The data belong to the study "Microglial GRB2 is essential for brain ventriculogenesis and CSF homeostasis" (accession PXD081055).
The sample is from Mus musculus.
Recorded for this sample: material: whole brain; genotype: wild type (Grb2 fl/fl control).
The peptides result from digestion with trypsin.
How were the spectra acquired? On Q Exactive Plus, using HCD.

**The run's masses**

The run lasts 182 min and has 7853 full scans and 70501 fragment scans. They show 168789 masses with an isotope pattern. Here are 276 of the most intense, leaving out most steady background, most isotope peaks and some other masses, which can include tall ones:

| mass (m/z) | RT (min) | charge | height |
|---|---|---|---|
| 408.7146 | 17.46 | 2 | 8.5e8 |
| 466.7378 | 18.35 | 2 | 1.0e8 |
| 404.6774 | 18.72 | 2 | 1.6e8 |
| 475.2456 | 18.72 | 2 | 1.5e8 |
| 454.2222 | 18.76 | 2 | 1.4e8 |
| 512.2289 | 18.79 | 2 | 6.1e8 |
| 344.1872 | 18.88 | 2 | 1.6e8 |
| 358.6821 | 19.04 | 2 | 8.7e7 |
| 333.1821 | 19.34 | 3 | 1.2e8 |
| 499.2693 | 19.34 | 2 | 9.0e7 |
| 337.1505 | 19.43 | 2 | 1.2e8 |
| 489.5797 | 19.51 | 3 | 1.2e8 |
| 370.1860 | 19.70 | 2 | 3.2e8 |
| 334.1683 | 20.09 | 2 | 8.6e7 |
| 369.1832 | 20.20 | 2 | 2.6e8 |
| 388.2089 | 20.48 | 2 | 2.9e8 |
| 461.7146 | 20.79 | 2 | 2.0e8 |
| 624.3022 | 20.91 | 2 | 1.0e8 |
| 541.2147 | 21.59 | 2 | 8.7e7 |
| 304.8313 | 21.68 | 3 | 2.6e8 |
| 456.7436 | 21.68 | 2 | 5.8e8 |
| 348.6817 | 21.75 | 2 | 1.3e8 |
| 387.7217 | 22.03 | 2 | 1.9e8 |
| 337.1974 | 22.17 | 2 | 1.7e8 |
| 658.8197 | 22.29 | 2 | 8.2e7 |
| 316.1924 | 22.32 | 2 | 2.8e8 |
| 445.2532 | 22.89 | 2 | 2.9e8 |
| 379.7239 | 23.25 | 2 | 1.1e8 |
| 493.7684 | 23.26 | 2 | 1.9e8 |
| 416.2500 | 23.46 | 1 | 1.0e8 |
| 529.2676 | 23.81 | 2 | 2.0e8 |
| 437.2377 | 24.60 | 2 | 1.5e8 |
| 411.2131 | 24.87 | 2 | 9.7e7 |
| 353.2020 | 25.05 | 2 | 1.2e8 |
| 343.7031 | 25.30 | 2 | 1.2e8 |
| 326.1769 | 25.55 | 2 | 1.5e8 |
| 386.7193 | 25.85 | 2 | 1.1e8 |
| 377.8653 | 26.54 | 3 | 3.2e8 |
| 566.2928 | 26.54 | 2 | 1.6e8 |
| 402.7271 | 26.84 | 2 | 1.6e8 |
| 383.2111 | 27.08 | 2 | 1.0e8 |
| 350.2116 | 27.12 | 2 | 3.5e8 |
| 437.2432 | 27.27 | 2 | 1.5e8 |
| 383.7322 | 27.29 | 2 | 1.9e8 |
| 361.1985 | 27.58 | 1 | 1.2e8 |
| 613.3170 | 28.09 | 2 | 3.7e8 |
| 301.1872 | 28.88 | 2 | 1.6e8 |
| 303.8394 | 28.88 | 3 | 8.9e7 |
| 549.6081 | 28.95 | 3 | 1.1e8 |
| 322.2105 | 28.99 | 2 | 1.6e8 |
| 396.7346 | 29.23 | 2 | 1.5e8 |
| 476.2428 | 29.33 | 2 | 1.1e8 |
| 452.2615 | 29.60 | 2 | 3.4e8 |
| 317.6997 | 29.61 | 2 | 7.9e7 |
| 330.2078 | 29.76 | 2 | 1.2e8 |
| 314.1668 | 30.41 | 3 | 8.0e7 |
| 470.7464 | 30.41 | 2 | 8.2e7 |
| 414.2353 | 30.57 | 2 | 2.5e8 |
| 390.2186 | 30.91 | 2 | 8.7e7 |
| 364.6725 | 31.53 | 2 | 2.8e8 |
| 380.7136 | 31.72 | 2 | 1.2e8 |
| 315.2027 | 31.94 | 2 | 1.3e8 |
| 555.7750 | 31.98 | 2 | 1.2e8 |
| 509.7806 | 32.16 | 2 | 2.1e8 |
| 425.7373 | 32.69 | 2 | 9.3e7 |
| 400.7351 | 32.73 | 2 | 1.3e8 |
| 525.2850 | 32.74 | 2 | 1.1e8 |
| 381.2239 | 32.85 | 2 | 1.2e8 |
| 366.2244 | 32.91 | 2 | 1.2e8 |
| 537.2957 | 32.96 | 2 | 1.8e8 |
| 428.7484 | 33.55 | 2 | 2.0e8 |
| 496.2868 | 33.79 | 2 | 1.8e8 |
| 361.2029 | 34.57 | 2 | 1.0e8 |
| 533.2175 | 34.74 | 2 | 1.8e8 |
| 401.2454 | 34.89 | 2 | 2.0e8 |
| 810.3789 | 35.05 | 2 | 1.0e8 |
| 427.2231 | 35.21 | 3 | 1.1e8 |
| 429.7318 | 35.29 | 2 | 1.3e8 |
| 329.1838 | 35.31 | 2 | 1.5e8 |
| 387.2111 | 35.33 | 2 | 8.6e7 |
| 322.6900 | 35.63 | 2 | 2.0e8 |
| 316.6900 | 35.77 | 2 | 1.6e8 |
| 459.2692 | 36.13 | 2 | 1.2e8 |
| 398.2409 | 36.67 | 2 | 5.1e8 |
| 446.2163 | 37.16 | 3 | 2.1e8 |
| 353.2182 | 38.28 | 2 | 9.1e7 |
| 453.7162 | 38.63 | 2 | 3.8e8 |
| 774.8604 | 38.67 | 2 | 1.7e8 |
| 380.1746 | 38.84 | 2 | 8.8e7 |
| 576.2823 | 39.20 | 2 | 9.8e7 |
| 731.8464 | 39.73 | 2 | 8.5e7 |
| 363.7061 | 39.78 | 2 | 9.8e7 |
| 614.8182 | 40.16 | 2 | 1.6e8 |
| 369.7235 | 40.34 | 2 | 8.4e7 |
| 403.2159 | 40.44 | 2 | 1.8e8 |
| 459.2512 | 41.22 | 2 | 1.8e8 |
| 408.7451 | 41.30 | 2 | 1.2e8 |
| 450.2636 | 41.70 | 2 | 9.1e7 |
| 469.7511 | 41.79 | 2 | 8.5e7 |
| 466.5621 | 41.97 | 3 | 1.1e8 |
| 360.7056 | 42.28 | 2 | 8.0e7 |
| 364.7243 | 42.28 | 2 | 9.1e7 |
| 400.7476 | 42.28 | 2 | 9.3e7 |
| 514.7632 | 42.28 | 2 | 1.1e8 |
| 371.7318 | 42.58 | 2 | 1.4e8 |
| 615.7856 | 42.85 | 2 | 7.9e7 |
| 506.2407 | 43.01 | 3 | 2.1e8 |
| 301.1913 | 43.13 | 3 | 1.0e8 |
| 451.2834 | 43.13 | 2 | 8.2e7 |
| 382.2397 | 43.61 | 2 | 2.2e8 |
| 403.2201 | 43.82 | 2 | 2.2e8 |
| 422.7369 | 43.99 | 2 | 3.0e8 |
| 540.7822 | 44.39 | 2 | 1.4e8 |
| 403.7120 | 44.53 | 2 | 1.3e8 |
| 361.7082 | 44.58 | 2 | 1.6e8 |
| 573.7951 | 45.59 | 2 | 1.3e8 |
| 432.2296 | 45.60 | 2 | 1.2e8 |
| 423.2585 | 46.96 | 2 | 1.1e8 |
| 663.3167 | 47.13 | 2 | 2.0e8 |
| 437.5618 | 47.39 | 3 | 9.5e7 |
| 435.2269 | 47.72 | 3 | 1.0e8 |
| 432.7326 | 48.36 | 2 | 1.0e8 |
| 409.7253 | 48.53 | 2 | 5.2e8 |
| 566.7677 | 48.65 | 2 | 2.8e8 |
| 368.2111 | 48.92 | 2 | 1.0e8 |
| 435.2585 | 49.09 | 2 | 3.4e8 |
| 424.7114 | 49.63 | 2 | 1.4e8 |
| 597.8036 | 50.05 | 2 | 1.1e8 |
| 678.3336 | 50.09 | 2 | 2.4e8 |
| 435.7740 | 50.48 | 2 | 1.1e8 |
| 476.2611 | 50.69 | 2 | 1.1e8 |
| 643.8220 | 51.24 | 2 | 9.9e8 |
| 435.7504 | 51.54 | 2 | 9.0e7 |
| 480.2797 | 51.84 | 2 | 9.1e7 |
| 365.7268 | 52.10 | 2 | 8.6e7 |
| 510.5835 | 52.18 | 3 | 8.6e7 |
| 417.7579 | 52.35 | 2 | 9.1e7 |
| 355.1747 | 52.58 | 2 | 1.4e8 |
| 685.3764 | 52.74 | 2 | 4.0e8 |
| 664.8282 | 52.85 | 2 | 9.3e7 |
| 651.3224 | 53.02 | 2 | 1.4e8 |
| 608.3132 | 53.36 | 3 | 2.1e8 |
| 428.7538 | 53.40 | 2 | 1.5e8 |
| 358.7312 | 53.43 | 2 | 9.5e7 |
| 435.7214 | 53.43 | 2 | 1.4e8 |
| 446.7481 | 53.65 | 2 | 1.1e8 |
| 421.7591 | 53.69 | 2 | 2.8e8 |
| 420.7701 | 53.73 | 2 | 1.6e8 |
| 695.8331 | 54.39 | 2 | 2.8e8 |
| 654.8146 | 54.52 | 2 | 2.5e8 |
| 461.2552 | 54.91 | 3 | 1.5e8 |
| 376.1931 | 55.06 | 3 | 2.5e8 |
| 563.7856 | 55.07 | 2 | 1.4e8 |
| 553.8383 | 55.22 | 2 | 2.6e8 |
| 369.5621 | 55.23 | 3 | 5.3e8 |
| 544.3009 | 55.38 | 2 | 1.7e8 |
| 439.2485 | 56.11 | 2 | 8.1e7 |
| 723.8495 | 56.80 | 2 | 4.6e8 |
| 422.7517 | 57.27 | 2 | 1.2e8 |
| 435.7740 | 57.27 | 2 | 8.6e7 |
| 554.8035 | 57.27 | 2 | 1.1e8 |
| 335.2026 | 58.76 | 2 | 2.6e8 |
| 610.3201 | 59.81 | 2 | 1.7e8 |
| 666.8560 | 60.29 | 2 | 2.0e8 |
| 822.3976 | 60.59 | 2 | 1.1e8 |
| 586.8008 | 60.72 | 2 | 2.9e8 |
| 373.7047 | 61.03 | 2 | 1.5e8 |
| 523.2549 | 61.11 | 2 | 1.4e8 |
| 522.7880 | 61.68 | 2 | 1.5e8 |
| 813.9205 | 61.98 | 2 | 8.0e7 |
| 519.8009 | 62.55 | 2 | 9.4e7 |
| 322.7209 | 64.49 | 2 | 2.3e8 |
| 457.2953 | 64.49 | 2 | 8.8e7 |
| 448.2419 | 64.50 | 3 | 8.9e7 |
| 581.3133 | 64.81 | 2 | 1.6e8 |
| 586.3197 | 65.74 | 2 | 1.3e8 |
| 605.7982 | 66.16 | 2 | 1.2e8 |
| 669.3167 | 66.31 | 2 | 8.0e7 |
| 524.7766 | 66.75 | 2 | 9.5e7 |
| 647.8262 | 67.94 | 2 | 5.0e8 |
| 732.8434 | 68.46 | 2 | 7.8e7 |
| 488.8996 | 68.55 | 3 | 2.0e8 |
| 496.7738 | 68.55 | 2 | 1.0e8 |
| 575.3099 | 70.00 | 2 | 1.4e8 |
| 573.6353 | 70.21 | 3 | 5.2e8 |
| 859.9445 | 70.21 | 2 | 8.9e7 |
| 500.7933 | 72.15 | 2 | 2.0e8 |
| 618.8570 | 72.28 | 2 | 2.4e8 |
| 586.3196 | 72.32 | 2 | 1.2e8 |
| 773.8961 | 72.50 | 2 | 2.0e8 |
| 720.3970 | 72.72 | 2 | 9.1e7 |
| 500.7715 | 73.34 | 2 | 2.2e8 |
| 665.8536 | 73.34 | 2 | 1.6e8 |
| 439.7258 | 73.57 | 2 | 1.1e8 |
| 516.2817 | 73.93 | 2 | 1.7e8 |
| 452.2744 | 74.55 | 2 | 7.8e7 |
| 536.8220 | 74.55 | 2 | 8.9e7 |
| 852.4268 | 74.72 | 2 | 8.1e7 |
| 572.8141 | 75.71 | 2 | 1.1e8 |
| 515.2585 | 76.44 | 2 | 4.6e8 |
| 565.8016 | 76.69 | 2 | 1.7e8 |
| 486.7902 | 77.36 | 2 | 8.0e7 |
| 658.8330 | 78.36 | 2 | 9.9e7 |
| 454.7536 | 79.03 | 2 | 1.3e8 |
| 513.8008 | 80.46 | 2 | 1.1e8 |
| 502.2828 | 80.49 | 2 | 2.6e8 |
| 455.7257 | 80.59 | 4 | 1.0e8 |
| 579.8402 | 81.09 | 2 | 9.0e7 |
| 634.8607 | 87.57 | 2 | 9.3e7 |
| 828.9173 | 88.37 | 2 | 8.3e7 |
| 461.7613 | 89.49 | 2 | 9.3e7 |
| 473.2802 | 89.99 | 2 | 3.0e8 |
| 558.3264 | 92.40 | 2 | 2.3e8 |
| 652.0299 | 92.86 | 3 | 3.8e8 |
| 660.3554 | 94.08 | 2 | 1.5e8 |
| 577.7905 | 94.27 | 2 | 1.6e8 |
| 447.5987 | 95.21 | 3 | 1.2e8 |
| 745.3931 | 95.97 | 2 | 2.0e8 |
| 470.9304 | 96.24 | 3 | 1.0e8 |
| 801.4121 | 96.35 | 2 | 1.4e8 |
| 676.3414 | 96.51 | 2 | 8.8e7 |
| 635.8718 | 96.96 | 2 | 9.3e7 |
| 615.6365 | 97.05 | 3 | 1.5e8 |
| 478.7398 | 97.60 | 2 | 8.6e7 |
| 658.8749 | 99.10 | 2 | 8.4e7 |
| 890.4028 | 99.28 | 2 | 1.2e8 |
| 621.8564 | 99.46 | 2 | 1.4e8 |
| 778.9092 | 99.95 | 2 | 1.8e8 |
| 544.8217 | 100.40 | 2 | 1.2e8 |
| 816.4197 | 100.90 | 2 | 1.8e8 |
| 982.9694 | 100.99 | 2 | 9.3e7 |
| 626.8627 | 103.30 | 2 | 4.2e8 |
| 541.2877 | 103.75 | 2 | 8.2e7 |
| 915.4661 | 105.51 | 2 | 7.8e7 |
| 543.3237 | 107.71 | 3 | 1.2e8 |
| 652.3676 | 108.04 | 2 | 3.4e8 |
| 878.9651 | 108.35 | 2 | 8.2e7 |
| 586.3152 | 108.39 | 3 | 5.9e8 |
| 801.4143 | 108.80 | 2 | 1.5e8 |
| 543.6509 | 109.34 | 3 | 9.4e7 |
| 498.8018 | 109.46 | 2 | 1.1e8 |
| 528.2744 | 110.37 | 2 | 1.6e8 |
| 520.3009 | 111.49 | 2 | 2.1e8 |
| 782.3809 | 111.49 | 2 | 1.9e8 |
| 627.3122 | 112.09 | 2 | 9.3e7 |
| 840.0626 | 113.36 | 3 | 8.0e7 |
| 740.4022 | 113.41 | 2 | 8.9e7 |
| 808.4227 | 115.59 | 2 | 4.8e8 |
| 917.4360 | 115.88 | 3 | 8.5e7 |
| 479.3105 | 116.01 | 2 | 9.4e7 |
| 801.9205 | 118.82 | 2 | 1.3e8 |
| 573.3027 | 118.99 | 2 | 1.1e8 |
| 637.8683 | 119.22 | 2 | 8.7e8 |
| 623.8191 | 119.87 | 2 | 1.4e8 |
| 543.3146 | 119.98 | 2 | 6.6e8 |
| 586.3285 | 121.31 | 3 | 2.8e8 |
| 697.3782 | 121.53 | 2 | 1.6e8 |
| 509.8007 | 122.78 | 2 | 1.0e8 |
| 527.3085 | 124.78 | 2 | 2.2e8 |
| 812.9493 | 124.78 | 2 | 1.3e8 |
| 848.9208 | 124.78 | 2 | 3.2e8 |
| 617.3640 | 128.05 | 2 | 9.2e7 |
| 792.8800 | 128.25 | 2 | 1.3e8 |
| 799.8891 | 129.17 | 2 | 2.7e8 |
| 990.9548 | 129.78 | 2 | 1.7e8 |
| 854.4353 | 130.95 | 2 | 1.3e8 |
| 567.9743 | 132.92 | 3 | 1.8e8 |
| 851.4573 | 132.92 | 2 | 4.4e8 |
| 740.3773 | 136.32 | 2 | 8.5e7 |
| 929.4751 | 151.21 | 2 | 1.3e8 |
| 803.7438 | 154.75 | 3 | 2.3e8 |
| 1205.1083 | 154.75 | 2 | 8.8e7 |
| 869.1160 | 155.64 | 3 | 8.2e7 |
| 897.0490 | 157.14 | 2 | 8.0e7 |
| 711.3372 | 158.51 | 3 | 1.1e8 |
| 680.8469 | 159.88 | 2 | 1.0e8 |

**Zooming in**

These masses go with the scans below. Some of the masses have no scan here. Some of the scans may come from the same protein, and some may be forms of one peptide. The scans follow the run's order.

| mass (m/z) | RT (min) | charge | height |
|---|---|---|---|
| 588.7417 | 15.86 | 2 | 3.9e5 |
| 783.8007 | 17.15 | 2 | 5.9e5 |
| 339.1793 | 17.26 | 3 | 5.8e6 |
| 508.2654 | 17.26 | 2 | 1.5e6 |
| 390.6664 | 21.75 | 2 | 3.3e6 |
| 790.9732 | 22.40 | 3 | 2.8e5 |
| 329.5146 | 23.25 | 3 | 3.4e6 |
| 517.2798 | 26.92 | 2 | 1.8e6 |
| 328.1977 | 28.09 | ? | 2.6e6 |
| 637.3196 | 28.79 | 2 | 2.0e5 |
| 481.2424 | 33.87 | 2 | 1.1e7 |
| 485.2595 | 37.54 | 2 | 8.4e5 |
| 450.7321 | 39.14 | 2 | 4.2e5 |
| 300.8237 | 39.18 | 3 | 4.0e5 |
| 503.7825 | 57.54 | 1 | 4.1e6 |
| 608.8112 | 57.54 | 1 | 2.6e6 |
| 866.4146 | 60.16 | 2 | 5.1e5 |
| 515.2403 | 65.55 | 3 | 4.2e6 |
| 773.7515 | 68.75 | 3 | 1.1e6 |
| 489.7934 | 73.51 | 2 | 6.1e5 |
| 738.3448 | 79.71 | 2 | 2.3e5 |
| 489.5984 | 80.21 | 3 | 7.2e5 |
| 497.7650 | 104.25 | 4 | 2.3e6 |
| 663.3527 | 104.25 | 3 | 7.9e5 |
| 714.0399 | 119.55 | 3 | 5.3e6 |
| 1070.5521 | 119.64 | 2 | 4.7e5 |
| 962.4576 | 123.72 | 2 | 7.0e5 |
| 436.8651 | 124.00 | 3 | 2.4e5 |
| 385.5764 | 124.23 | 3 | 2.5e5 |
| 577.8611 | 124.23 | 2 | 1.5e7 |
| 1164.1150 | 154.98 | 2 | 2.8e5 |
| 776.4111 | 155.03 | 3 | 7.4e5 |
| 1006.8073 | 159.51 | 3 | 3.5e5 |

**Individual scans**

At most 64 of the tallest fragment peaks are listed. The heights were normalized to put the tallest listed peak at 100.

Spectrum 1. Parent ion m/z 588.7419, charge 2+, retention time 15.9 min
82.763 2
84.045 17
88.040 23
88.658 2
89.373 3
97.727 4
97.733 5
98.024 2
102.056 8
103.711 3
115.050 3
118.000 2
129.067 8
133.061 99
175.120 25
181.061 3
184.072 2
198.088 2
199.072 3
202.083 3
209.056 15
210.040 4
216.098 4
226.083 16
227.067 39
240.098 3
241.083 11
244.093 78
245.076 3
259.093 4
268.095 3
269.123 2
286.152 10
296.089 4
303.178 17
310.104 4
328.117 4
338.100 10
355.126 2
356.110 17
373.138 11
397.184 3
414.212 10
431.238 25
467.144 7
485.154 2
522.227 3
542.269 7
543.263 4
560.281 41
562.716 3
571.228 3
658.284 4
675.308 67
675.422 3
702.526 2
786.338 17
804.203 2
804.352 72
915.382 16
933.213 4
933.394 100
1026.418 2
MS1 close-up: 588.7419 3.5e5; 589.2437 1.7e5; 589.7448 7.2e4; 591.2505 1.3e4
Fragment annotation:
mz,ion
84.05,Imm-E-H2O
88.04,a1
102.06,Imm-E
175.12,y1
216.10,a2
226.08,b2-H2O
227.07,b2-NH3
241.08,int EE-H2O
244.09,b2
245.08,int ED
259.09,int EE
286.15,y2-NH3
303.18,y2
355.13,b3-H2O
356.11,b3-NH3
373.14,b3
414.21,y3-NH3
431.24,y3
485.15,b4-NH3
522.23,y8-H2O++
542.27,y4-H2O
560.28,y4
658.28,y5-NH3
675.31,y5
786.34,y6-H2O
804.35,y6
915.38,y7-H2O
933.39,y7
ID: DQEEDEQQR (firm)
Protein: Rab GTPase-binding effector protein 1 (Rabep1, O35551)

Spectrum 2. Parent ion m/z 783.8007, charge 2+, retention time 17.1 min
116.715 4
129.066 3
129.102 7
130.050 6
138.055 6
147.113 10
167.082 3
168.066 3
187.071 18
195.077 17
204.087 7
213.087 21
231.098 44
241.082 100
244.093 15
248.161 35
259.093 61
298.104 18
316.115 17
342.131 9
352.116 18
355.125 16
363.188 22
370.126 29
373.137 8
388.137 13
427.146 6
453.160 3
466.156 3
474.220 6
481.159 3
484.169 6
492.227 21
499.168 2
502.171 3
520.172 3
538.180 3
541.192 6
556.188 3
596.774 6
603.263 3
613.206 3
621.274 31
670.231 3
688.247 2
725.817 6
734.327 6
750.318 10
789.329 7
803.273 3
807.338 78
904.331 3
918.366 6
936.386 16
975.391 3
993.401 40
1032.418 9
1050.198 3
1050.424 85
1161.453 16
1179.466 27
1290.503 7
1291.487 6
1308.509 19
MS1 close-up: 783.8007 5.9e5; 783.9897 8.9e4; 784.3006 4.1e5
Fragment annotation:
mz,ion
129.10,y1-H2O
147.11,y1
187.07,int EG
231.10,a2
241.08,b2-H2O
244.09,int EGG
248.16,y2
259.09,b2
298.10,int EEG-H2O
316.12,int EEG
363.19,y3
370.13,b3-H2O
373.14,int EEGG
388.14,b3
474.22,y4-H2O
492.23,y4
499.17,b4-H2O
556.19,b5-H2O
603.26,y5-H2O
613.21,b6-H2O
621.27,y5
750.32,y6
789.33,y7-H2O
807.34,y7
918.37,y8-H2O
936.39,y8
975.39,y9-H2O
993.40,y9
1032.42,y10-H2O
1050.42,y10
1161.45,y11-H2O
1179.47,y11
1290.50,y12-H2O
1291.49,y12-NH3
1308.51,y12
ID: EEEEGGEGEEEDTK (firm)
Protein: Neurofilament light polypeptide (Nefl, P08551)

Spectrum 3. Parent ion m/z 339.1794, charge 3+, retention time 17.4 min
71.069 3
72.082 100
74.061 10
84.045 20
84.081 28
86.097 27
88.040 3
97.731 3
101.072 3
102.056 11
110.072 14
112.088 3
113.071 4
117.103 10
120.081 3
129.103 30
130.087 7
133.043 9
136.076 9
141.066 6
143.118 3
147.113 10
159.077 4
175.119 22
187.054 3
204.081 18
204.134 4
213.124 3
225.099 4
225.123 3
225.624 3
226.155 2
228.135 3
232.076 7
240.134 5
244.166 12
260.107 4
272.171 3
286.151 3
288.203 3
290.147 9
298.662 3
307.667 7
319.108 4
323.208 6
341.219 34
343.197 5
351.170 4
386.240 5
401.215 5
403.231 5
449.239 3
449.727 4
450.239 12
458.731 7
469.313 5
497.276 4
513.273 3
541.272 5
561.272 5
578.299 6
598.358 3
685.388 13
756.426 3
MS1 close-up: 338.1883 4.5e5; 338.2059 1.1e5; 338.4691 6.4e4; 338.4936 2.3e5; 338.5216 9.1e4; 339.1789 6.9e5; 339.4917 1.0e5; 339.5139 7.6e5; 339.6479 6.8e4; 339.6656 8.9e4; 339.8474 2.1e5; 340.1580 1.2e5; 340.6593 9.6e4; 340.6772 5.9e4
Fragment annotation:
mz,ion
72.08,Imm-V
74.06,y1++
84.05,Imm-E-H2O
84.08,Imm-K-NH3
102.06,Imm-E
129.10,y1-H2O
130.09,y1-NH3
133.04,Imm-C(cam)
147.11,y1
226.16,y2-H2O
244.17,y2
260.11,b2
319.11,int C[+57.0215]AS
323.21,y3-H2O
341.22,y3
343.20,y6++
449.73,y8-H2O++
458.73,y8++
469.31,y4
598.36,y5
685.39,y6
756.43,y7
ID: VC[+57.0215]ASEKPPK (firm)
Protein: Ubiquitin carboxyl-terminal hydrolase 5 (Usp5, P56399)

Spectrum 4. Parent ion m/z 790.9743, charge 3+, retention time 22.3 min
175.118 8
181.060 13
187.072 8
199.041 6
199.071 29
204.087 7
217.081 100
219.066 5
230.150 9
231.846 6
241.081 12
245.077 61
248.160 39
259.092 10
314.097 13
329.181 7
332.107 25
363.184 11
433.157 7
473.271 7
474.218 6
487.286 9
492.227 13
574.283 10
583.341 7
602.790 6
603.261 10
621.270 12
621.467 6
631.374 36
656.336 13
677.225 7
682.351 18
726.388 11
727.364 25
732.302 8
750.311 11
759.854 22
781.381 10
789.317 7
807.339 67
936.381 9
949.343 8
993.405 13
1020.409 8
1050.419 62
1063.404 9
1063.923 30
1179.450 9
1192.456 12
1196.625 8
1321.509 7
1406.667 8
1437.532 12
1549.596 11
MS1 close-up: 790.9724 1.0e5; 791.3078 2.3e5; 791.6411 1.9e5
Compared with scan 2, the neutral mass is about 804.31 Da heavier. The peaks in common include that scan's y4, y5, y6, y7, y8, y9, y10 and y11. Shifted by that mass: scan 2's b2 to 1063.40 (b9 here), b3 to 1192.46 (b10 here).
Fragment annotation:
mz,ion
187.07,int EG
217.08,a2
230.15,y2-H2O
241.08,int EE-H2O
245.08,b2
248.16,y2
259.09,int EE
314.10,b3-H2O
332.11,b3
363.18,y3
433.16,int SEDT
474.22,y4-H2O
492.23,y4
603.26,y5-H2O
621.27,y5
677.23,b6
732.30,y6-H2O
750.31,y6
789.32,y7-H2O
807.34,y7
936.38,y8
993.41,y9
1020.41,y18++
1050.42,y10
1063.40,b9
1063.92,y19++
1179.45,y11
1192.46,b10
1321.51,b11
1437.53,y13
1549.60,y14-NH3
ID: DESEDTKEEEEGGEGEEEDTK (firm)
Protein: Neurofilament light polypeptide (Nefl, P08551)

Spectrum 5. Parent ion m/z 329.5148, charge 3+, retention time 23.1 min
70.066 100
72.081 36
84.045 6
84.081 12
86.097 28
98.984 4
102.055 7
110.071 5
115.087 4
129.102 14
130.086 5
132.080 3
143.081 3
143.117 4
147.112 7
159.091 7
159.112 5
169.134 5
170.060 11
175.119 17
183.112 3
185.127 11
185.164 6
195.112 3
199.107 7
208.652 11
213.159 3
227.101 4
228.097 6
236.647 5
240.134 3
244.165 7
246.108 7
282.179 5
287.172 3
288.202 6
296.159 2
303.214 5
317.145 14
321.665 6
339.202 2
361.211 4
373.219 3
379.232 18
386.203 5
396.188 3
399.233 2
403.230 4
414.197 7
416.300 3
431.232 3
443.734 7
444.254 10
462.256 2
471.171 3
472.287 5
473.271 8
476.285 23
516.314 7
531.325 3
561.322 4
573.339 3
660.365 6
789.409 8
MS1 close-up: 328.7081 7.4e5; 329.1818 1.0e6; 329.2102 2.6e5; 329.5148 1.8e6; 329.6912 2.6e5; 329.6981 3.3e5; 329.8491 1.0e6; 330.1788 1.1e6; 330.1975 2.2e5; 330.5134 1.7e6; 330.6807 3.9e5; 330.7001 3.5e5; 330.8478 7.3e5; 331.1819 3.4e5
Fragment annotation:
mz,ion
70.07,Imm-P
86.10,Imm-L/I
175.12,y1
185.13,b2
287.17,y5++
288.20,y2
386.20,a4
396.19,b4-H2O
414.20,b4
476.29,y4
573.34,y5
ID: LANDPTSLR (fair); VPEEDLKR at M+1 (speculative)
The fragments do not clearly separate these candidates.
Protein: Serine/threonine-protein kinase mTOR (Mtor, Q9JLN9), if the peptide is right

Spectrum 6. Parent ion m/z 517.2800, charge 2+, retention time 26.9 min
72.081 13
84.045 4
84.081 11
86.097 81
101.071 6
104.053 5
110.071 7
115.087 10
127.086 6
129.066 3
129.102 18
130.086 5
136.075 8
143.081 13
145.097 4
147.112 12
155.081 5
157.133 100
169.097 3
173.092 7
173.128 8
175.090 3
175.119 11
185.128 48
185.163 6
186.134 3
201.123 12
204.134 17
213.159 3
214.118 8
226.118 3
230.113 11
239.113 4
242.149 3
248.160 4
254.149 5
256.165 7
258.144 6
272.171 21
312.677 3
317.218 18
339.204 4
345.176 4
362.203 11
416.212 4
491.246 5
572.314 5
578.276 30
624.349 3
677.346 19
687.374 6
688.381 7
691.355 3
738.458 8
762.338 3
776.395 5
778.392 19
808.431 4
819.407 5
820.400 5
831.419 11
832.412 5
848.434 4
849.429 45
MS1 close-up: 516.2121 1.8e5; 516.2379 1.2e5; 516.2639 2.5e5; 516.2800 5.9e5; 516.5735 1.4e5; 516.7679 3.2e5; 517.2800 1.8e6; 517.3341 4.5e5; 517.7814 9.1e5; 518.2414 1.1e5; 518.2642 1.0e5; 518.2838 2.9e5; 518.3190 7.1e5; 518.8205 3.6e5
Fragment annotation:
mz,ion
72.08,Imm-V
84.05,Imm-E-H2O
84.08,Imm-K-NH3
86.10,Imm-L/I
129.10,y1-H2O
130.09,y1-NH3
145.10,int AT-CO
147.11,y1
155.08,int AT-H2O
157.13,a2
173.09,int AT
173.13,int TV-CO
185.13,b2
201.12,int TV
248.16,y2
256.17,b3
339.20,b4-H2O
345.18,y3-NH3
362.20,y3
416.21,y8-H2O++
491.25,y4
578.28,y5
677.35,y6
778.39,y7
831.42,y8-H2O
849.43,y8
ID: AIATVSENTK (firm)
Protein: Rab GTPase-binding effector protein 1 (Rabep1, O35551)

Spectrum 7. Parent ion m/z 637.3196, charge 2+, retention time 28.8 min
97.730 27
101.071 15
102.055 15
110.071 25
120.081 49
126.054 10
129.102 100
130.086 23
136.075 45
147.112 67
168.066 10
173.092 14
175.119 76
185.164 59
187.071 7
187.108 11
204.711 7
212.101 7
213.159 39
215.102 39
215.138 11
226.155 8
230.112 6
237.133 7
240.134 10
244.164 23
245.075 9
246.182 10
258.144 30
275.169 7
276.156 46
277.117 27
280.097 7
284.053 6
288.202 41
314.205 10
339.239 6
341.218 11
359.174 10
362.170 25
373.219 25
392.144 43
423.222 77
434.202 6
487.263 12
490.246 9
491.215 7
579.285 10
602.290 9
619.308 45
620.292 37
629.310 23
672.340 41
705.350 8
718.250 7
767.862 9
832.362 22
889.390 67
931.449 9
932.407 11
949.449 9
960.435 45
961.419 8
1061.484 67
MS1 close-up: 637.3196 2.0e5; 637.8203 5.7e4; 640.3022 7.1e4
Fragment annotation:
mz,ion
101.07,Imm-Q
175.12,y1
185.16,a2
212.10,int TAG-H2O
213.16,b2
230.11,int TAG
314.21,b3
373.22,y3
487.26,y4
602.29,b6
672.34,y6
832.36,y7
889.39,y8
960.44,y9
1061.48,y10
ID: VLTAGC[+57.0215]GQNPTR (firm)
Protein: Acetyl-CoA acetyltransferase, cytosolic (Acat2, Q8CAY6)

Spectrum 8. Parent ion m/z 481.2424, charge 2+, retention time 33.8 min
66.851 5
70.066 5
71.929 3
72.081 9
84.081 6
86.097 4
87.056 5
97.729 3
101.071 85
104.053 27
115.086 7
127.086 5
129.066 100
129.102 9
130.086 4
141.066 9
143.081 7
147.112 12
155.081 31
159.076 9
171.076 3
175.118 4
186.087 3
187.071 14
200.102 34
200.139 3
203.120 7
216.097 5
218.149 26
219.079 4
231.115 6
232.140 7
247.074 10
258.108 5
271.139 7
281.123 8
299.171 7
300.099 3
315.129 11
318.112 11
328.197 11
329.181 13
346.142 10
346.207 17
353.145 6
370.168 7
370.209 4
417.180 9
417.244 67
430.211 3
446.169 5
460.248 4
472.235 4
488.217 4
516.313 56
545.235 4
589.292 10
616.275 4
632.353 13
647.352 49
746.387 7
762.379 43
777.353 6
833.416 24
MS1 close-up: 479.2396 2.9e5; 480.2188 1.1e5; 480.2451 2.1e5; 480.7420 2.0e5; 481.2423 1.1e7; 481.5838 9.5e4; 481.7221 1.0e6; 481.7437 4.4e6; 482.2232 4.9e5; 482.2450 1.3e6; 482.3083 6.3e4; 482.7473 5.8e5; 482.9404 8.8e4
Fragment annotation:
mz,ion
72.08,Imm-V
84.08,Imm-K-NH3
101.07,a2
104.05,Imm-M
115.09,int AA-CO
129.07,b2
129.10,y1-H2O
130.09,y1-NH3
143.08,int AA
147.11,y1
159.08,int AD-CO
187.07,int AD
200.10,b3
200.14,y2-H2O
203.12,int MV-CO
218.15,y2
219.08,int DM-CO
231.12,int MV
247.07,int DM
258.11,int AAD
271.14,int AQA
299.17,int VAQ
315.13,b4
318.11,int ADM
328.20,y3-H2O
329.18,y3-NH3
346.14,int DMV
346.21,y3
370.21,int VAQA
417.18,int ADMV
417.24,y4
430.21,int MVAQ
446.17,b5
472.24,precursor-H2O++
516.31,y5
545.24,b6
616.28,b7
647.35,y6
762.38,y7
833.42,y8
ID: GAADMVAQAK (firm)
Protein: Dihydropyrimidinase-related protein 4 (Dpysl4, O35098)

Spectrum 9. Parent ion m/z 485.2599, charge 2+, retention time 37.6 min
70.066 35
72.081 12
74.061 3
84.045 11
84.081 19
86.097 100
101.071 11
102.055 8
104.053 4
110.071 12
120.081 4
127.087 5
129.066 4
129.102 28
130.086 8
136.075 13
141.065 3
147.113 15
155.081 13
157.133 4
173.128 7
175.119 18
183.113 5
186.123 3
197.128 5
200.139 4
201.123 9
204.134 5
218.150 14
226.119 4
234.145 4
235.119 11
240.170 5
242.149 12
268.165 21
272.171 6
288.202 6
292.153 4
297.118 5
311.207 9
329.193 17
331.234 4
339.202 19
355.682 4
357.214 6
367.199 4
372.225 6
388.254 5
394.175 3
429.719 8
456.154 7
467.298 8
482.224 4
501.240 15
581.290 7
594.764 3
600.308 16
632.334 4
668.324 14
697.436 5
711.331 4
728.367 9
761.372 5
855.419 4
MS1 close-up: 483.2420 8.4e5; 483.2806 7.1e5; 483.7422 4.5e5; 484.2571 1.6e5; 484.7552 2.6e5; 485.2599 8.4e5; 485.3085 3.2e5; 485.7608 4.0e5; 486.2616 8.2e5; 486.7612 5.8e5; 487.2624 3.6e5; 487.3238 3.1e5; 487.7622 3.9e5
Fragment annotation:
mz,ion
70.07,Imm-P
72.08,Imm-V
84.05,Imm-Q-NH3
86.10,Imm-L/I
101.07,a2
127.09,int GP-CO
129.07,b2
155.08,int GP
175.12,y1
242.15,b3
272.17,y2
329.19,y3
355.68,y7-H2O++
501.24,y5
600.31,y6
728.37,y7
ID: GALQVGDGPR (firm)
Protein: Agrin (Agrn, A2ASQ1)

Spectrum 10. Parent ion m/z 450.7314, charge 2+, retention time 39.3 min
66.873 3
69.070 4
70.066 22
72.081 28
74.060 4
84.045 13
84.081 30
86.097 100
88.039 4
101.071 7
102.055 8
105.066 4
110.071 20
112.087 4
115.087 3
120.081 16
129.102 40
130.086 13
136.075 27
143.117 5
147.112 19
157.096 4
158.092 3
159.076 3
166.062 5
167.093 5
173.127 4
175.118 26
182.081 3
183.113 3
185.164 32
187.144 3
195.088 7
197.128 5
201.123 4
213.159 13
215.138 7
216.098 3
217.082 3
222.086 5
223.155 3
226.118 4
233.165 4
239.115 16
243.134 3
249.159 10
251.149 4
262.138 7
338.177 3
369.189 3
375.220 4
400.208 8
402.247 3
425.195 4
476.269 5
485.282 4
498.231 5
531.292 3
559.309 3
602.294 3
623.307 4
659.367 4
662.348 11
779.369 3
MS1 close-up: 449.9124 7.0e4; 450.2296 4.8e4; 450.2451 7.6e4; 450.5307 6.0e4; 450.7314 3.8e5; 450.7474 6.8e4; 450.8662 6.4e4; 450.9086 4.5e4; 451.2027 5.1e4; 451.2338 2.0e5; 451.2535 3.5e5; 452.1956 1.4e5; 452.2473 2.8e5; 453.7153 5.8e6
Fragment annotation:
mz,ion
74.06,a1
84.08,Imm-K-NH3
86.10,Imm-L/I
88.04,Imm-D
110.07,Imm-H
129.10,y1-H2O
130.09,y1-NH3
147.11,y1
239.12,b2
262.14,y2
375.22,y3
400.21,y6++
425.20,b3
476.27,y4
662.35,y5
ID: THWTLDK (firm)
Protein: Fermitin family homolog 2 (Fermt2, Q8CIB5) (or a close relative)

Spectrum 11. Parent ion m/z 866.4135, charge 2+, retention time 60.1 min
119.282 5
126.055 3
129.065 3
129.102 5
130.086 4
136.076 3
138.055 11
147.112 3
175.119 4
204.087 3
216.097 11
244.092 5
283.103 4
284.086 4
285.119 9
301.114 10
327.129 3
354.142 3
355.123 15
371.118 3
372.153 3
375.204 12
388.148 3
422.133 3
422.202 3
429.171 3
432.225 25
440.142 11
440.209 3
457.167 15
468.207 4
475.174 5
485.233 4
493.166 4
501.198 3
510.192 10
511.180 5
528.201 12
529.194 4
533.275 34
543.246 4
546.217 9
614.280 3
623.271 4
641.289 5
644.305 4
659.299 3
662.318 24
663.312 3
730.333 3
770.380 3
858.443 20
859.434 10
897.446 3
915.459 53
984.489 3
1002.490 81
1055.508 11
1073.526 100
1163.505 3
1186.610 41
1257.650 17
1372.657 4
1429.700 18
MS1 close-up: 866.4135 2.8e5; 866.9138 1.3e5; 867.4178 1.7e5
Fragment annotation:
mz,ion
129.10,y1-H2O
130.09,y1-NH3
147.11,y1
216.10,int SQ
244.09,int GDA
285.12,b3-H2O
301.11,int QGD
372.15,int QGDA
375.20,y3
388.15,int SQGD
432.23,y4
457.17,b5-H2O
475.17,b5
528.20,b6-H2O
529.19,b6-NH3
533.28,y5
546.22,b6
641.29,b7-H2O
644.31,y6-H2O
659.30,b7
662.32,y6
730.33,b8
770.38,y16-H2O++
858.44,y8
897.45,y9-H2O
915.46,y9
984.49,y10-H2O
1002.49,y10
1055.51,y11-H2O
1073.53,y11
1186.61,y12
1257.65,y13
1372.66,y14
1429.70,y15
ID: SSQGDALASGPVETGPMK (firm)
Protein: Serine/threonine-protein kinase mTOR (Mtor, Q9JLN9)

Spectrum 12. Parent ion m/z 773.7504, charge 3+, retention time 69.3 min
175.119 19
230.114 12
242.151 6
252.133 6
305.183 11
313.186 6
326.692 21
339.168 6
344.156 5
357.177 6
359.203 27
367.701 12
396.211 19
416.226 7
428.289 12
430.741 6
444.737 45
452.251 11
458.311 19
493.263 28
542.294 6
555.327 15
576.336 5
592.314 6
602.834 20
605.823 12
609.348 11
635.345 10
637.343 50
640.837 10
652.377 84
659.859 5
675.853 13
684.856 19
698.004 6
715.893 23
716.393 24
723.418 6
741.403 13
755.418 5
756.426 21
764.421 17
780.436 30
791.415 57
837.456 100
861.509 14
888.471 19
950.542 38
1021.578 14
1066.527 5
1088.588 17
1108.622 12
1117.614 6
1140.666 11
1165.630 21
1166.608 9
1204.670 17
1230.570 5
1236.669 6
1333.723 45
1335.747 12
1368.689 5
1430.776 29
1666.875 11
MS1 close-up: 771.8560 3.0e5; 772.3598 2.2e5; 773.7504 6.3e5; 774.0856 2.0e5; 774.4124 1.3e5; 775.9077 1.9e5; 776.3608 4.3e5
Fragment annotation: none
ID: unknown

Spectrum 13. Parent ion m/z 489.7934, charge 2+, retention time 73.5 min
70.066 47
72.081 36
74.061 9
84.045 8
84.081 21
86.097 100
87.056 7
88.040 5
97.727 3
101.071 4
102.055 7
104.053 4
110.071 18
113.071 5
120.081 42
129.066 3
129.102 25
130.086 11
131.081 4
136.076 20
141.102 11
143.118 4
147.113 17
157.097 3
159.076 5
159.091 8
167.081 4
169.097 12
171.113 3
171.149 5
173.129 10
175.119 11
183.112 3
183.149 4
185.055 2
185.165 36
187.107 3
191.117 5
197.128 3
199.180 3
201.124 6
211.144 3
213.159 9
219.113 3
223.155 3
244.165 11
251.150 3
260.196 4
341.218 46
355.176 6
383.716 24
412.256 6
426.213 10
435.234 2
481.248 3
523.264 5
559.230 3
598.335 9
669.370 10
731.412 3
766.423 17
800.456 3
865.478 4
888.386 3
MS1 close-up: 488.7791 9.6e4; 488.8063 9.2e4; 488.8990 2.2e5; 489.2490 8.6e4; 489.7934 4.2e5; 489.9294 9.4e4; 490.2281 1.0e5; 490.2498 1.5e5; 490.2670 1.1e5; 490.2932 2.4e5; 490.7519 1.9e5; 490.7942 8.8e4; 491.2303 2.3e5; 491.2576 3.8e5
Fragment annotation:
mz,ion
70.07,Imm-P
72.08,Imm-V
84.08,Imm-K-NH3
86.10,Imm-L/I
129.10,y1-H2O
130.09,y1-NH3
141.10,int PA-CO
147.11,y1
159.09,Imm-W
169.10,int PA
185.17,a2
197.13,int VP
213.16,b2
244.17,y2
341.22,y3
355.18,int PAW
383.72,y7++
412.26,y4
426.21,int PAWA
523.26,int PAWAP
598.34,y5
669.37,y6
766.42,y7
ID: IVPAWAPPK (firm)
Protein: Large ribosomal subunit protein mL45 (Mrpl45, Q9D0Q7)

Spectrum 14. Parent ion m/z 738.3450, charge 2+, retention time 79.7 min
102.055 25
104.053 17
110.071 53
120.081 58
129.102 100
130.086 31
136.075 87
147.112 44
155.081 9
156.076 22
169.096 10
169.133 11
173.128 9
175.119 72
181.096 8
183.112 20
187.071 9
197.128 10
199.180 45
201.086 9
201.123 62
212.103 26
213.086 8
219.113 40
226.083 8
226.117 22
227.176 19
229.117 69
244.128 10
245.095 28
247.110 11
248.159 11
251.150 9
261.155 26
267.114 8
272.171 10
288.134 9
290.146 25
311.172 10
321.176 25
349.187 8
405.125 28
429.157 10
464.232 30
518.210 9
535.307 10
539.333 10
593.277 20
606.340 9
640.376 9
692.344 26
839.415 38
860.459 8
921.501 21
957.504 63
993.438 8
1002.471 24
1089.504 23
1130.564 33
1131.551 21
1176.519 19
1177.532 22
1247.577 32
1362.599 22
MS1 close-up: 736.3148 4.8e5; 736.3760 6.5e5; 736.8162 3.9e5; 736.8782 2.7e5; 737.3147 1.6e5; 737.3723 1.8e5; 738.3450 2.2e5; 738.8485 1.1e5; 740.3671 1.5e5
Fragment annotation:
mz,ion
102.06,Imm-E
120.08,Imm-F
129.10,y1-H2O
130.09,y1-NH3
136.08,Imm-Y
147.11,y1
201.12,a2
229.12,b2
248.16,y2
464.23,y4
593.28,y5
692.34,y6
839.42,y7
1002.47,y8
1089.50,y9
1247.58,y11
1362.60,y12
ID: IDASSYFVESETK (good)
Protein: E3 ubiquitin-protein ligase HECW1 (Hecw1, Q8K4P8)

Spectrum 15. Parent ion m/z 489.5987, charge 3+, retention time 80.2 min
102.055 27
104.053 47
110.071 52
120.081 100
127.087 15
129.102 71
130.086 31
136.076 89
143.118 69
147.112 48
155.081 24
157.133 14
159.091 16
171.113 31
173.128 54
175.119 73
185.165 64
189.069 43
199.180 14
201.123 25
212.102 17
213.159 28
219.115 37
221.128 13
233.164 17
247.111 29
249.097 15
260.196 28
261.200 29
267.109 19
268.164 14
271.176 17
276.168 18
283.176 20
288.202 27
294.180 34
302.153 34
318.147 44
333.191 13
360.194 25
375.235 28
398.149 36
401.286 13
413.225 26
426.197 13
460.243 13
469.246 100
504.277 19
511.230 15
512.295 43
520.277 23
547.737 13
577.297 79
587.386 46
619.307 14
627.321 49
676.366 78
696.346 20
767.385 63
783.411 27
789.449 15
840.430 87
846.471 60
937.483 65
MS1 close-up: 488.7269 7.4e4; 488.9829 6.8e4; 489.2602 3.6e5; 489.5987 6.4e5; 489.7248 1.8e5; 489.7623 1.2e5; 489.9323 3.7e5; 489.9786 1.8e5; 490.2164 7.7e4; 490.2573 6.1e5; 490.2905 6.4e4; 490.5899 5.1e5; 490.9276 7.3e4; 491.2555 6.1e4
Fragment annotation:
mz,ion
104.05,Imm-M
110.07,Imm-H
143.12,a2
171.11,b2
175.12,y1
212.10,int PGG
268.16,int LPG
276.17,y2
318.15,b3
360.19,int LM[+15.9949]V
413.23,y3
426.20,int PGGVD
460.24,y9-H2O++
469.25,y9++
512.30,y4
627.32,y5
783.41,y7
840.43,y8
937.48,y9
ID: GLM[+15.9949]VLPGGVDVHTR (firm)
Protein: Dihydropyrimidinase-related protein 4 (Dpysl4, O35098)

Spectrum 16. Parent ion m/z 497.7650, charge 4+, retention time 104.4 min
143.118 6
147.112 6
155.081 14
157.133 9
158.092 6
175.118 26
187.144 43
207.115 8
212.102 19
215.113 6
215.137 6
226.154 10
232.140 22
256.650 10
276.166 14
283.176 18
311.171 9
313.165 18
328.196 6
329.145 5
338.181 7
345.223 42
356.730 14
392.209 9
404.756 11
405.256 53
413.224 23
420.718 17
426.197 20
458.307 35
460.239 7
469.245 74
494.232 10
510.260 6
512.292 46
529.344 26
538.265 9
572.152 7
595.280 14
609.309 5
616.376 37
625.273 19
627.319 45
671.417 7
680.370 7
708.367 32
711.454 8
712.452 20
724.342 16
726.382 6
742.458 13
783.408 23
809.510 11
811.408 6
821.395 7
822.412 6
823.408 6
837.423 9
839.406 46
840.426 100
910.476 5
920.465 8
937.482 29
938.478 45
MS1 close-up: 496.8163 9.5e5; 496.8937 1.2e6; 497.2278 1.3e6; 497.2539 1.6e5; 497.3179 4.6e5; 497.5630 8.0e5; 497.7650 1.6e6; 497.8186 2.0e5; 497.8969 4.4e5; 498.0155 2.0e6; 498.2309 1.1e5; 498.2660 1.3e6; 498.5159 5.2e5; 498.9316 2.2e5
Relative to scan 15, the neutral mass is about 521.26 Da heavier. The peaks in common include that scan's y2, y3, y4, y5, y7, y8, y9 and y9++. Moved by the same mass: scan 15's b3 to 839.41 (b8 here).
Fragment annotation:
mz,ion
155.08,int PG
158.09,y1-NH3
175.12,y1
187.14,a2
207.12,y3++
212.10,int PGG
215.14,b2
256.65,y4++
276.17,y2
311.17,int PGGV
313.17,y9+++
329.15,int GGVD
338.18,int VHT
392.21,y7++
413.22,y3
420.72,y8++
426.20,int PGGVD
460.24,y9-H2O++
469.25,y9++
512.29,y4
538.27,b5
595.28,b6
609.31,y5-H2O
627.32,y5
680.37,a7
708.37,b7
726.38,y6
783.41,y7
811.41,a8
821.40,b8-H2O
822.41,y8-H2O
823.41,y8-NH3
839.41,b8
840.43,y8
910.48,a9
920.47,b9-H2O
937.48,y9
938.48,b9
ID: TIDAHGLMVLPGGVDVHTR (firm)
Protein: Dihydropyrimidinase-related protein 4 (Dpysl4, O35098)

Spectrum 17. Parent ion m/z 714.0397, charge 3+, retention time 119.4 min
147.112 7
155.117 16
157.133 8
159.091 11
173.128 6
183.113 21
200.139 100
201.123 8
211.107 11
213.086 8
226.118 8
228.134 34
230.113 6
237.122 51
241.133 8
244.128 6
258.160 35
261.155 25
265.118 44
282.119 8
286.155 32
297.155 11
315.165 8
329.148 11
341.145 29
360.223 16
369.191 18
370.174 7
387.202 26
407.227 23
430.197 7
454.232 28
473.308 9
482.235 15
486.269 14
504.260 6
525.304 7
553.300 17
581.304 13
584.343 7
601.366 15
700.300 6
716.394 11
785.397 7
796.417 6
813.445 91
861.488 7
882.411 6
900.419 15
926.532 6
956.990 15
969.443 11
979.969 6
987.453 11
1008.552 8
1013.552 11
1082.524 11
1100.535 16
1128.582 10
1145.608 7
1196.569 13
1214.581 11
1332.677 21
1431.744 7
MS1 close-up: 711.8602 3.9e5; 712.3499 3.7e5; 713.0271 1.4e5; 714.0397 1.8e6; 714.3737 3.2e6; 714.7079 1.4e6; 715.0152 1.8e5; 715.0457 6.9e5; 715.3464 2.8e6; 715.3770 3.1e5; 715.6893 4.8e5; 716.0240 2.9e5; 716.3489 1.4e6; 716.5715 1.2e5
Fragment annotation:
mz,ion
147.11,y1
173.13,int LS-CO
183.11,int LS-H2O
200.14,a2
201.12,int LS
211.11,b2-NH3
213.09,int PD
228.13,b2
244.13,y2-NH3
261.16,y2
282.12,int SGH
297.16,b3-H2O
315.17,b3
341.15,int PDQ
360.22,y3
407.23,y7++
454.23,int LPDQ
473.31,y4
553.30,int PDQLV
584.34,y5-NH3
601.37,y5
716.39,y6
796.42,y7-NH3
813.45,y7
926.53,y8
956.99,y18++
1013.55,y9
1128.58,y10
1196.57,b12-H2O
1214.58,b12
1332.68,y12
1431.74,y13
ID: NLSLSGHVGFDSLPDQLVNK (firm)
Protein: Septin-11 (Septin11, Q8C1B7)

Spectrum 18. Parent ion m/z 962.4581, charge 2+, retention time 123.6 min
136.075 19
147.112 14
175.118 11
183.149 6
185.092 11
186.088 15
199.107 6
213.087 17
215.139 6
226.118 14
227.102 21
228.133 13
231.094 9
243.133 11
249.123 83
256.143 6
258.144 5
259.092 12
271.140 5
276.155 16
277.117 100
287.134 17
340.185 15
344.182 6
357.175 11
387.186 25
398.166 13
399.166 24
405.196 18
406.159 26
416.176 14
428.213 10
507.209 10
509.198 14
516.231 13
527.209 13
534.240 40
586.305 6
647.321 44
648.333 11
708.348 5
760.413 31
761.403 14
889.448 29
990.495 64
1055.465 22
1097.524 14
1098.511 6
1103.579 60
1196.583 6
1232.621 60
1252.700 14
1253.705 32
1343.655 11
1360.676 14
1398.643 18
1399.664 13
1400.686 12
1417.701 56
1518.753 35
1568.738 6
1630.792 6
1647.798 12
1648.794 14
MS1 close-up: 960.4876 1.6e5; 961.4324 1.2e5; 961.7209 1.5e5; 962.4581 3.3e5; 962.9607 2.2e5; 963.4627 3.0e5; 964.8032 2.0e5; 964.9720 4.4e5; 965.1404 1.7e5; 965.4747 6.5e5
Fragment annotation:
mz,ion
147.11,y1
186.09,int GQ
213.09,int ET-H2O
215.14,int LT
231.09,int ET
243.13,int EL
249.12,a2
258.14,y2-H2O
259.09,int EE
276.16,y2
277.12,b2
287.13,int TGQ
344.18,int ELT
387.19,y3-H2O
405.20,y3
406.16,b3
416.18,int ETGQ
428.21,int GQEL
507.21,b4
516.23,y4-H2O
534.24,y4
647.32,y5
760.41,y6
889.45,y7
990.50,y8
1103.58,y9
1232.62,y10
1343.66,y11-NH3
1360.68,y11
1400.69,y12-NH3
1417.70,y12
1518.75,y13
1647.80,y14
1648.79,y14 isotope
ID: FEETGQELTELLEEEK (firm)
Protein: ADP-ribosylation factor-like protein 3 (Arl3, Q9WUL7)

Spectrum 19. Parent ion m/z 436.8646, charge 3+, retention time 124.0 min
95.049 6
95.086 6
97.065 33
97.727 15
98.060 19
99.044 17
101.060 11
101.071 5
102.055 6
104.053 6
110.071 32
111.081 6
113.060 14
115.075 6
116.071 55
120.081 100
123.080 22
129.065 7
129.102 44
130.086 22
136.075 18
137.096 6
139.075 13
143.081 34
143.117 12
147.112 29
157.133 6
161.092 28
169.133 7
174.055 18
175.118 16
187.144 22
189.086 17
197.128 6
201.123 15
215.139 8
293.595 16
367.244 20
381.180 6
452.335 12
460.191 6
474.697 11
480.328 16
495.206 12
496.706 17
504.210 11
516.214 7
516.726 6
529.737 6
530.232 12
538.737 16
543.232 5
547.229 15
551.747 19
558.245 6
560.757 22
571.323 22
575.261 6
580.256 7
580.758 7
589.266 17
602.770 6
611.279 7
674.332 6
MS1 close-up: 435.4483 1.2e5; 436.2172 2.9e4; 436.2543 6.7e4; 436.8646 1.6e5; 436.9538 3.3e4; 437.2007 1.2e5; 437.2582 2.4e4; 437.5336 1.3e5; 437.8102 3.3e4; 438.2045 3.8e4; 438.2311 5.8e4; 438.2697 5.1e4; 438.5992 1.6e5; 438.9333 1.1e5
Fragment annotation: none
ID: unassigned

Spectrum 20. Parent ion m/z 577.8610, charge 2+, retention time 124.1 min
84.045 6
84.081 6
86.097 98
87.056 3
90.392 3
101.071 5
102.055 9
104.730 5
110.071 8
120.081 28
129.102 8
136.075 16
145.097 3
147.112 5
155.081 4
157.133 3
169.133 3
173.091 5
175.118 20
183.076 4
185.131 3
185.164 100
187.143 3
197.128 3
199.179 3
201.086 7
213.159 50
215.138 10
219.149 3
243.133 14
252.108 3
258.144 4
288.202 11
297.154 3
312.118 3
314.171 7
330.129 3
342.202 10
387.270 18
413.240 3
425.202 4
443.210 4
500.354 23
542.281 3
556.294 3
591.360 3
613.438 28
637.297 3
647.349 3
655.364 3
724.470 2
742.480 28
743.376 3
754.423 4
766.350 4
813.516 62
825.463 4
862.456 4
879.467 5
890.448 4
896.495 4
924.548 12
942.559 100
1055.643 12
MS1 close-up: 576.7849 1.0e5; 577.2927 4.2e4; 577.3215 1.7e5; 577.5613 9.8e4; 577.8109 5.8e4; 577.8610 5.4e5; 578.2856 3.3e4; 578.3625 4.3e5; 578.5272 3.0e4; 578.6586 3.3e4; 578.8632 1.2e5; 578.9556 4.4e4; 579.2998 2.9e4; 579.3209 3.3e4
Fragment annotation:
mz,ion
84.05,Imm-E-H2O
86.10,Imm-L/I
102.06,Imm-E
173.09,int EA-CO
175.12,y1
183.08,int EA-H2O
185.16,a2
201.09,int EA
213.16,b2
215.14,int LE-CO
243.13,int LE
288.20,y2
312.12,int EAE-H2O
314.17,int LEA
330.13,int EAE
342.20,b3
387.27,y3
413.24,b4
443.21,int LEAE
500.35,y4
542.28,b5
613.44,y5
655.36,b6
724.47,y6-H2O
742.48,y6
813.52,y7
924.55,y8-H2O
942.56,y8
1055.64,y9
ID: VLEAELLVLR (firm)
Protein: Neurofilament light polypeptide (Nefl, P08551)

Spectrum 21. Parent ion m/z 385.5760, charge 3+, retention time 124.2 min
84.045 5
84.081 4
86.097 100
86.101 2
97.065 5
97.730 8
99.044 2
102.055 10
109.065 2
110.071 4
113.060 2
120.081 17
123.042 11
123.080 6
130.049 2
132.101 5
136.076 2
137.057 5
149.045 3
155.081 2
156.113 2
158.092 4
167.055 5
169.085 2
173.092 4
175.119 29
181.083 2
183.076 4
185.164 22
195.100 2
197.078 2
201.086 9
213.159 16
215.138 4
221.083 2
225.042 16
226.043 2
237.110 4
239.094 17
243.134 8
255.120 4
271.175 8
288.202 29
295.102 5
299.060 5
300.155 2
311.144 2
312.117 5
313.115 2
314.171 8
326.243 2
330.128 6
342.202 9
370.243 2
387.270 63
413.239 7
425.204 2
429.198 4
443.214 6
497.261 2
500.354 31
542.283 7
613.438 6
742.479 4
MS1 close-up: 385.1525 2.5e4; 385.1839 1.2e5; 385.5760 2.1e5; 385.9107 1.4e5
The same neutral mass as scan 20, at another charge and at about the same time. The peaks in common include that scan's b4, b5, y1, y2, y3, y4, y5 and y6.
Fragment annotation:
mz,ion
84.05,Imm-E-H2O
86.10,Imm-L/I
102.06,Imm-E
158.09,y1-NH3
173.09,int EA-CO
175.12,y1
183.08,int EA-H2O
185.16,a2
201.09,int EA
213.16,b2
215.14,int LE-CO
243.13,int LE
271.18,y2-NH3
288.20,y2
312.12,int EAE-H2O
314.17,int LEA
326.24,int LLV
330.13,int EAE
342.20,b3
370.24,y3-NH3
387.27,y3
413.24,b4
443.21,int LEAE
500.35,y4
542.28,b5
613.44,y5
742.48,y6
ID: VLEAELLVLR (firm)
Protein: Neurofilament light polypeptide (Nefl, P08551)

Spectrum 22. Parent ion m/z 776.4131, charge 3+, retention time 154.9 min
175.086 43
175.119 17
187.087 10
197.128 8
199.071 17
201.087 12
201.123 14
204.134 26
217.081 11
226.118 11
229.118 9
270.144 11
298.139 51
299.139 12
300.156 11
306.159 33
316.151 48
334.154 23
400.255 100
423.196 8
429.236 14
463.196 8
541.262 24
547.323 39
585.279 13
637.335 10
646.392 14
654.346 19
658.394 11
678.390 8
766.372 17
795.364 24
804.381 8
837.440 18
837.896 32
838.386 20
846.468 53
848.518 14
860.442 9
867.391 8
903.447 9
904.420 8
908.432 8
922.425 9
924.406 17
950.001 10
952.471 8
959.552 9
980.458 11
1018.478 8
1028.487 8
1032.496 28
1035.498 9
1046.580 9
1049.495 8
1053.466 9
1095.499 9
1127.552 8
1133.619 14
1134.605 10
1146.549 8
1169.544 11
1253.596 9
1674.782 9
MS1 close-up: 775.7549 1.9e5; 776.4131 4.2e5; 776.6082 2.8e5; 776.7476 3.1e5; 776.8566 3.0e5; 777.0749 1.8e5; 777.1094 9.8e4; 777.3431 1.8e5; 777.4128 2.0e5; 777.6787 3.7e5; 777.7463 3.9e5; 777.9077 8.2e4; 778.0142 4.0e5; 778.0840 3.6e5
Fragment annotation:
mz,ion
197.13,int PV
199.07,b2-H2O
201.09,int AE
201.12,int SL
204.13,y2
217.08,b2
226.12,int PGA
229.12,int EV
298.14,b3-H2O
300.16,int GLE
316.15,b3
400.26,y4
429.24,b4
541.26,int PGSGLE
547.32,y5
646.39,y6
654.35,b7
837.44,y17++
846.47,y8
950.00,y20++
952.47,b11
959.55,y9
1046.58,y10
1133.62,y11
ID: ESVLPGAPGSGLESSLAEVFPVGK (firm)
Protein: Fructose-2,6-bisphosphatase TIGAR (Tigar, Q8BZA9)
Further peaks fit a co-eluting peptide: AFVHWYVGEGMEEGEFSEAR, 3+, precursor 777.34. Ions: y1 175.12, y7 795.36, b6 804.38, b7 903.45, y8 924.41

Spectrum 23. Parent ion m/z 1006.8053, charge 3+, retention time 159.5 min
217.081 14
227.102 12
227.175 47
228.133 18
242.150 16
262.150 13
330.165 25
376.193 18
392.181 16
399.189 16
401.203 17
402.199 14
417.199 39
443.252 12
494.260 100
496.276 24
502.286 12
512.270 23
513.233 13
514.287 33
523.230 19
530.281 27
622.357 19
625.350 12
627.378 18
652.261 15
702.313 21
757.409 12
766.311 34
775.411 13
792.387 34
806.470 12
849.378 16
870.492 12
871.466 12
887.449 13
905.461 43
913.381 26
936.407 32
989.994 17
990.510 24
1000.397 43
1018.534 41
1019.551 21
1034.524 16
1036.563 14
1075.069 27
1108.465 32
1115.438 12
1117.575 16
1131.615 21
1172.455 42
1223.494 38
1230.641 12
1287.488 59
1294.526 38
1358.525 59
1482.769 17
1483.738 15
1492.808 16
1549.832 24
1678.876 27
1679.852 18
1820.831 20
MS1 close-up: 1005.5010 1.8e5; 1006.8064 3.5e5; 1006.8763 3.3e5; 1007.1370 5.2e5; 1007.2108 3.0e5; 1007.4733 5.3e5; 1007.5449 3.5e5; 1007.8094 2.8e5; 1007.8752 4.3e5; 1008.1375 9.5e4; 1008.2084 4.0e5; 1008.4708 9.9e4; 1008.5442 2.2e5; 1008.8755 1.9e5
Fragment annotation:
mz,ion
227.18,b2
262.15,y2
330.17,int SEI
376.19,y3
392.18,int IYD
401.20,int LASE
402.20,int SSNL
496.28,b5-H2O
514.29,b5
523.23,y4
627.38,b6
652.26,y5
702.31,y6-CH4SO
766.31,y6
849.38,y7-CH4SO
887.45,b8-H2O
905.46,b8
913.38,y7
1000.40,y8
1018.53,b9
1108.47,y10-CH4SO
1115.44,y9
1131.62,b10
1172.46,y10
1223.49,y11-CH4SO
1287.49,y11
1294.53,y12-CH4SO
1358.53,y12
ID: LLASEIYDILQSSNLADGDSFNEM[+15.9949]NSR (firm)
Protein: Armadillo repeat-containing protein 1 (Armc1, Q9D7A8)

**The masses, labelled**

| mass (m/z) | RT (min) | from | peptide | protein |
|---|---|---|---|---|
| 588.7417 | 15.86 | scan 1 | DQEEDEQQR | Rabep1 |
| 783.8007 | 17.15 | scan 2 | EEEEGGEGEEEDTK | Nefl |
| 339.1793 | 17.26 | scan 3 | VC[+57.0215]ASEKPPK | Usp5 |
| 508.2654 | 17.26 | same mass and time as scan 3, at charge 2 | VC[+57.0215]ASEKPPK | Usp5 |
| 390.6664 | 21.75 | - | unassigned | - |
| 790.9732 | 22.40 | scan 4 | DESEDTKEEEEGGEGEEEDTK | Nefl |
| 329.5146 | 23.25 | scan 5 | LANDPTSLR (uncertain) | Mtor, if the peptide is right |
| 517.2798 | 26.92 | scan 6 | AIATVSENTK | Rabep1 |
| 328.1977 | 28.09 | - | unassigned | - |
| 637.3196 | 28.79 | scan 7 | VLTAGC[+57.0215]GQNPTR | Acat2 |
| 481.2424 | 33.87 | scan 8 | GAADMVAQAK | Dpysl4 |
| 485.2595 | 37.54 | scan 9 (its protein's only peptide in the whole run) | GALQVGDGPR | Agrn (rests on one peptide) |
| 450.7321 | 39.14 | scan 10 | THWTLDK | Fermt2 (or a close relative) |
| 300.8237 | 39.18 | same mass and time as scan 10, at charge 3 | THWTLDK | Fermt2 (or a close relative) |
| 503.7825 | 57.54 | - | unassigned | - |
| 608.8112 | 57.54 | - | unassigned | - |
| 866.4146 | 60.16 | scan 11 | SSQGDALASGPVETGPMK | Mtor |
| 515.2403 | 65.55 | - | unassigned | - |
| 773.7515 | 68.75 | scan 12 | unassigned | - |
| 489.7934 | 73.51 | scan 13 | IVPAWAPPK | Mrpl45 |
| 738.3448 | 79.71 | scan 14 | IDASSYFVESETK | Hecw1 |
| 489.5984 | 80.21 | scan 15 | GLM[+15.9949]VLPGGVDVHTR | Dpysl4 |
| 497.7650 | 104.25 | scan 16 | TIDAHGLMVLPGGVDVHTR | Dpysl4 |
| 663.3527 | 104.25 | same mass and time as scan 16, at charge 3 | TIDAHGLMVLPGGVDVHTR | Dpysl4 |
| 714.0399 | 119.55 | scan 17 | NLSLSGHVGFDSLPDQLVNK | Septin11 |
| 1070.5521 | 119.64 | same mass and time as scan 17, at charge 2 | NLSLSGHVGFDSLPDQLVNK | Septin11 |
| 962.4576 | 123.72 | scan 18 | FEETGQELTELLEEEK | Arl3 |
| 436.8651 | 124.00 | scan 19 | unassigned | - |
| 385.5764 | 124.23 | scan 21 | VLEAELLVLR | Nefl |
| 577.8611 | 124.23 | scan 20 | VLEAELLVLR | Nefl |
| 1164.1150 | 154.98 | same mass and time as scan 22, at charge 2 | ESVLPGAPGSGLESSLAEVFPVGK | Tigar |
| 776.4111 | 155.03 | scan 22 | ESVLPGAPGSGLESSLAEVFPVGK | Tigar |
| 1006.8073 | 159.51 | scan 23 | LLASEIYDILQSSNLADGDSFNEM[+15.9949]NSR | Armc1 |

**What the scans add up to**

- Scans 1 and 6: 2 peptides of Rab GTPase-binding effector protein 1 (Rabep1, O35551). These scans cover residues 90-99 and 320-328 of its 862 residues.
- Scans 2, 4, 20 and 21: 3 peptides of Neurofilament light polypeptide (Nefl, P08551). These scans cover residues 117-126 and 501-521 of its 543 residues.
- Scans 8, 15 and 16: 3 peptides of Dihydropyrimidinase-related protein 4 (Dpysl4, O35098). These scans cover residues 57-75 and 259-268 of its 572 residues.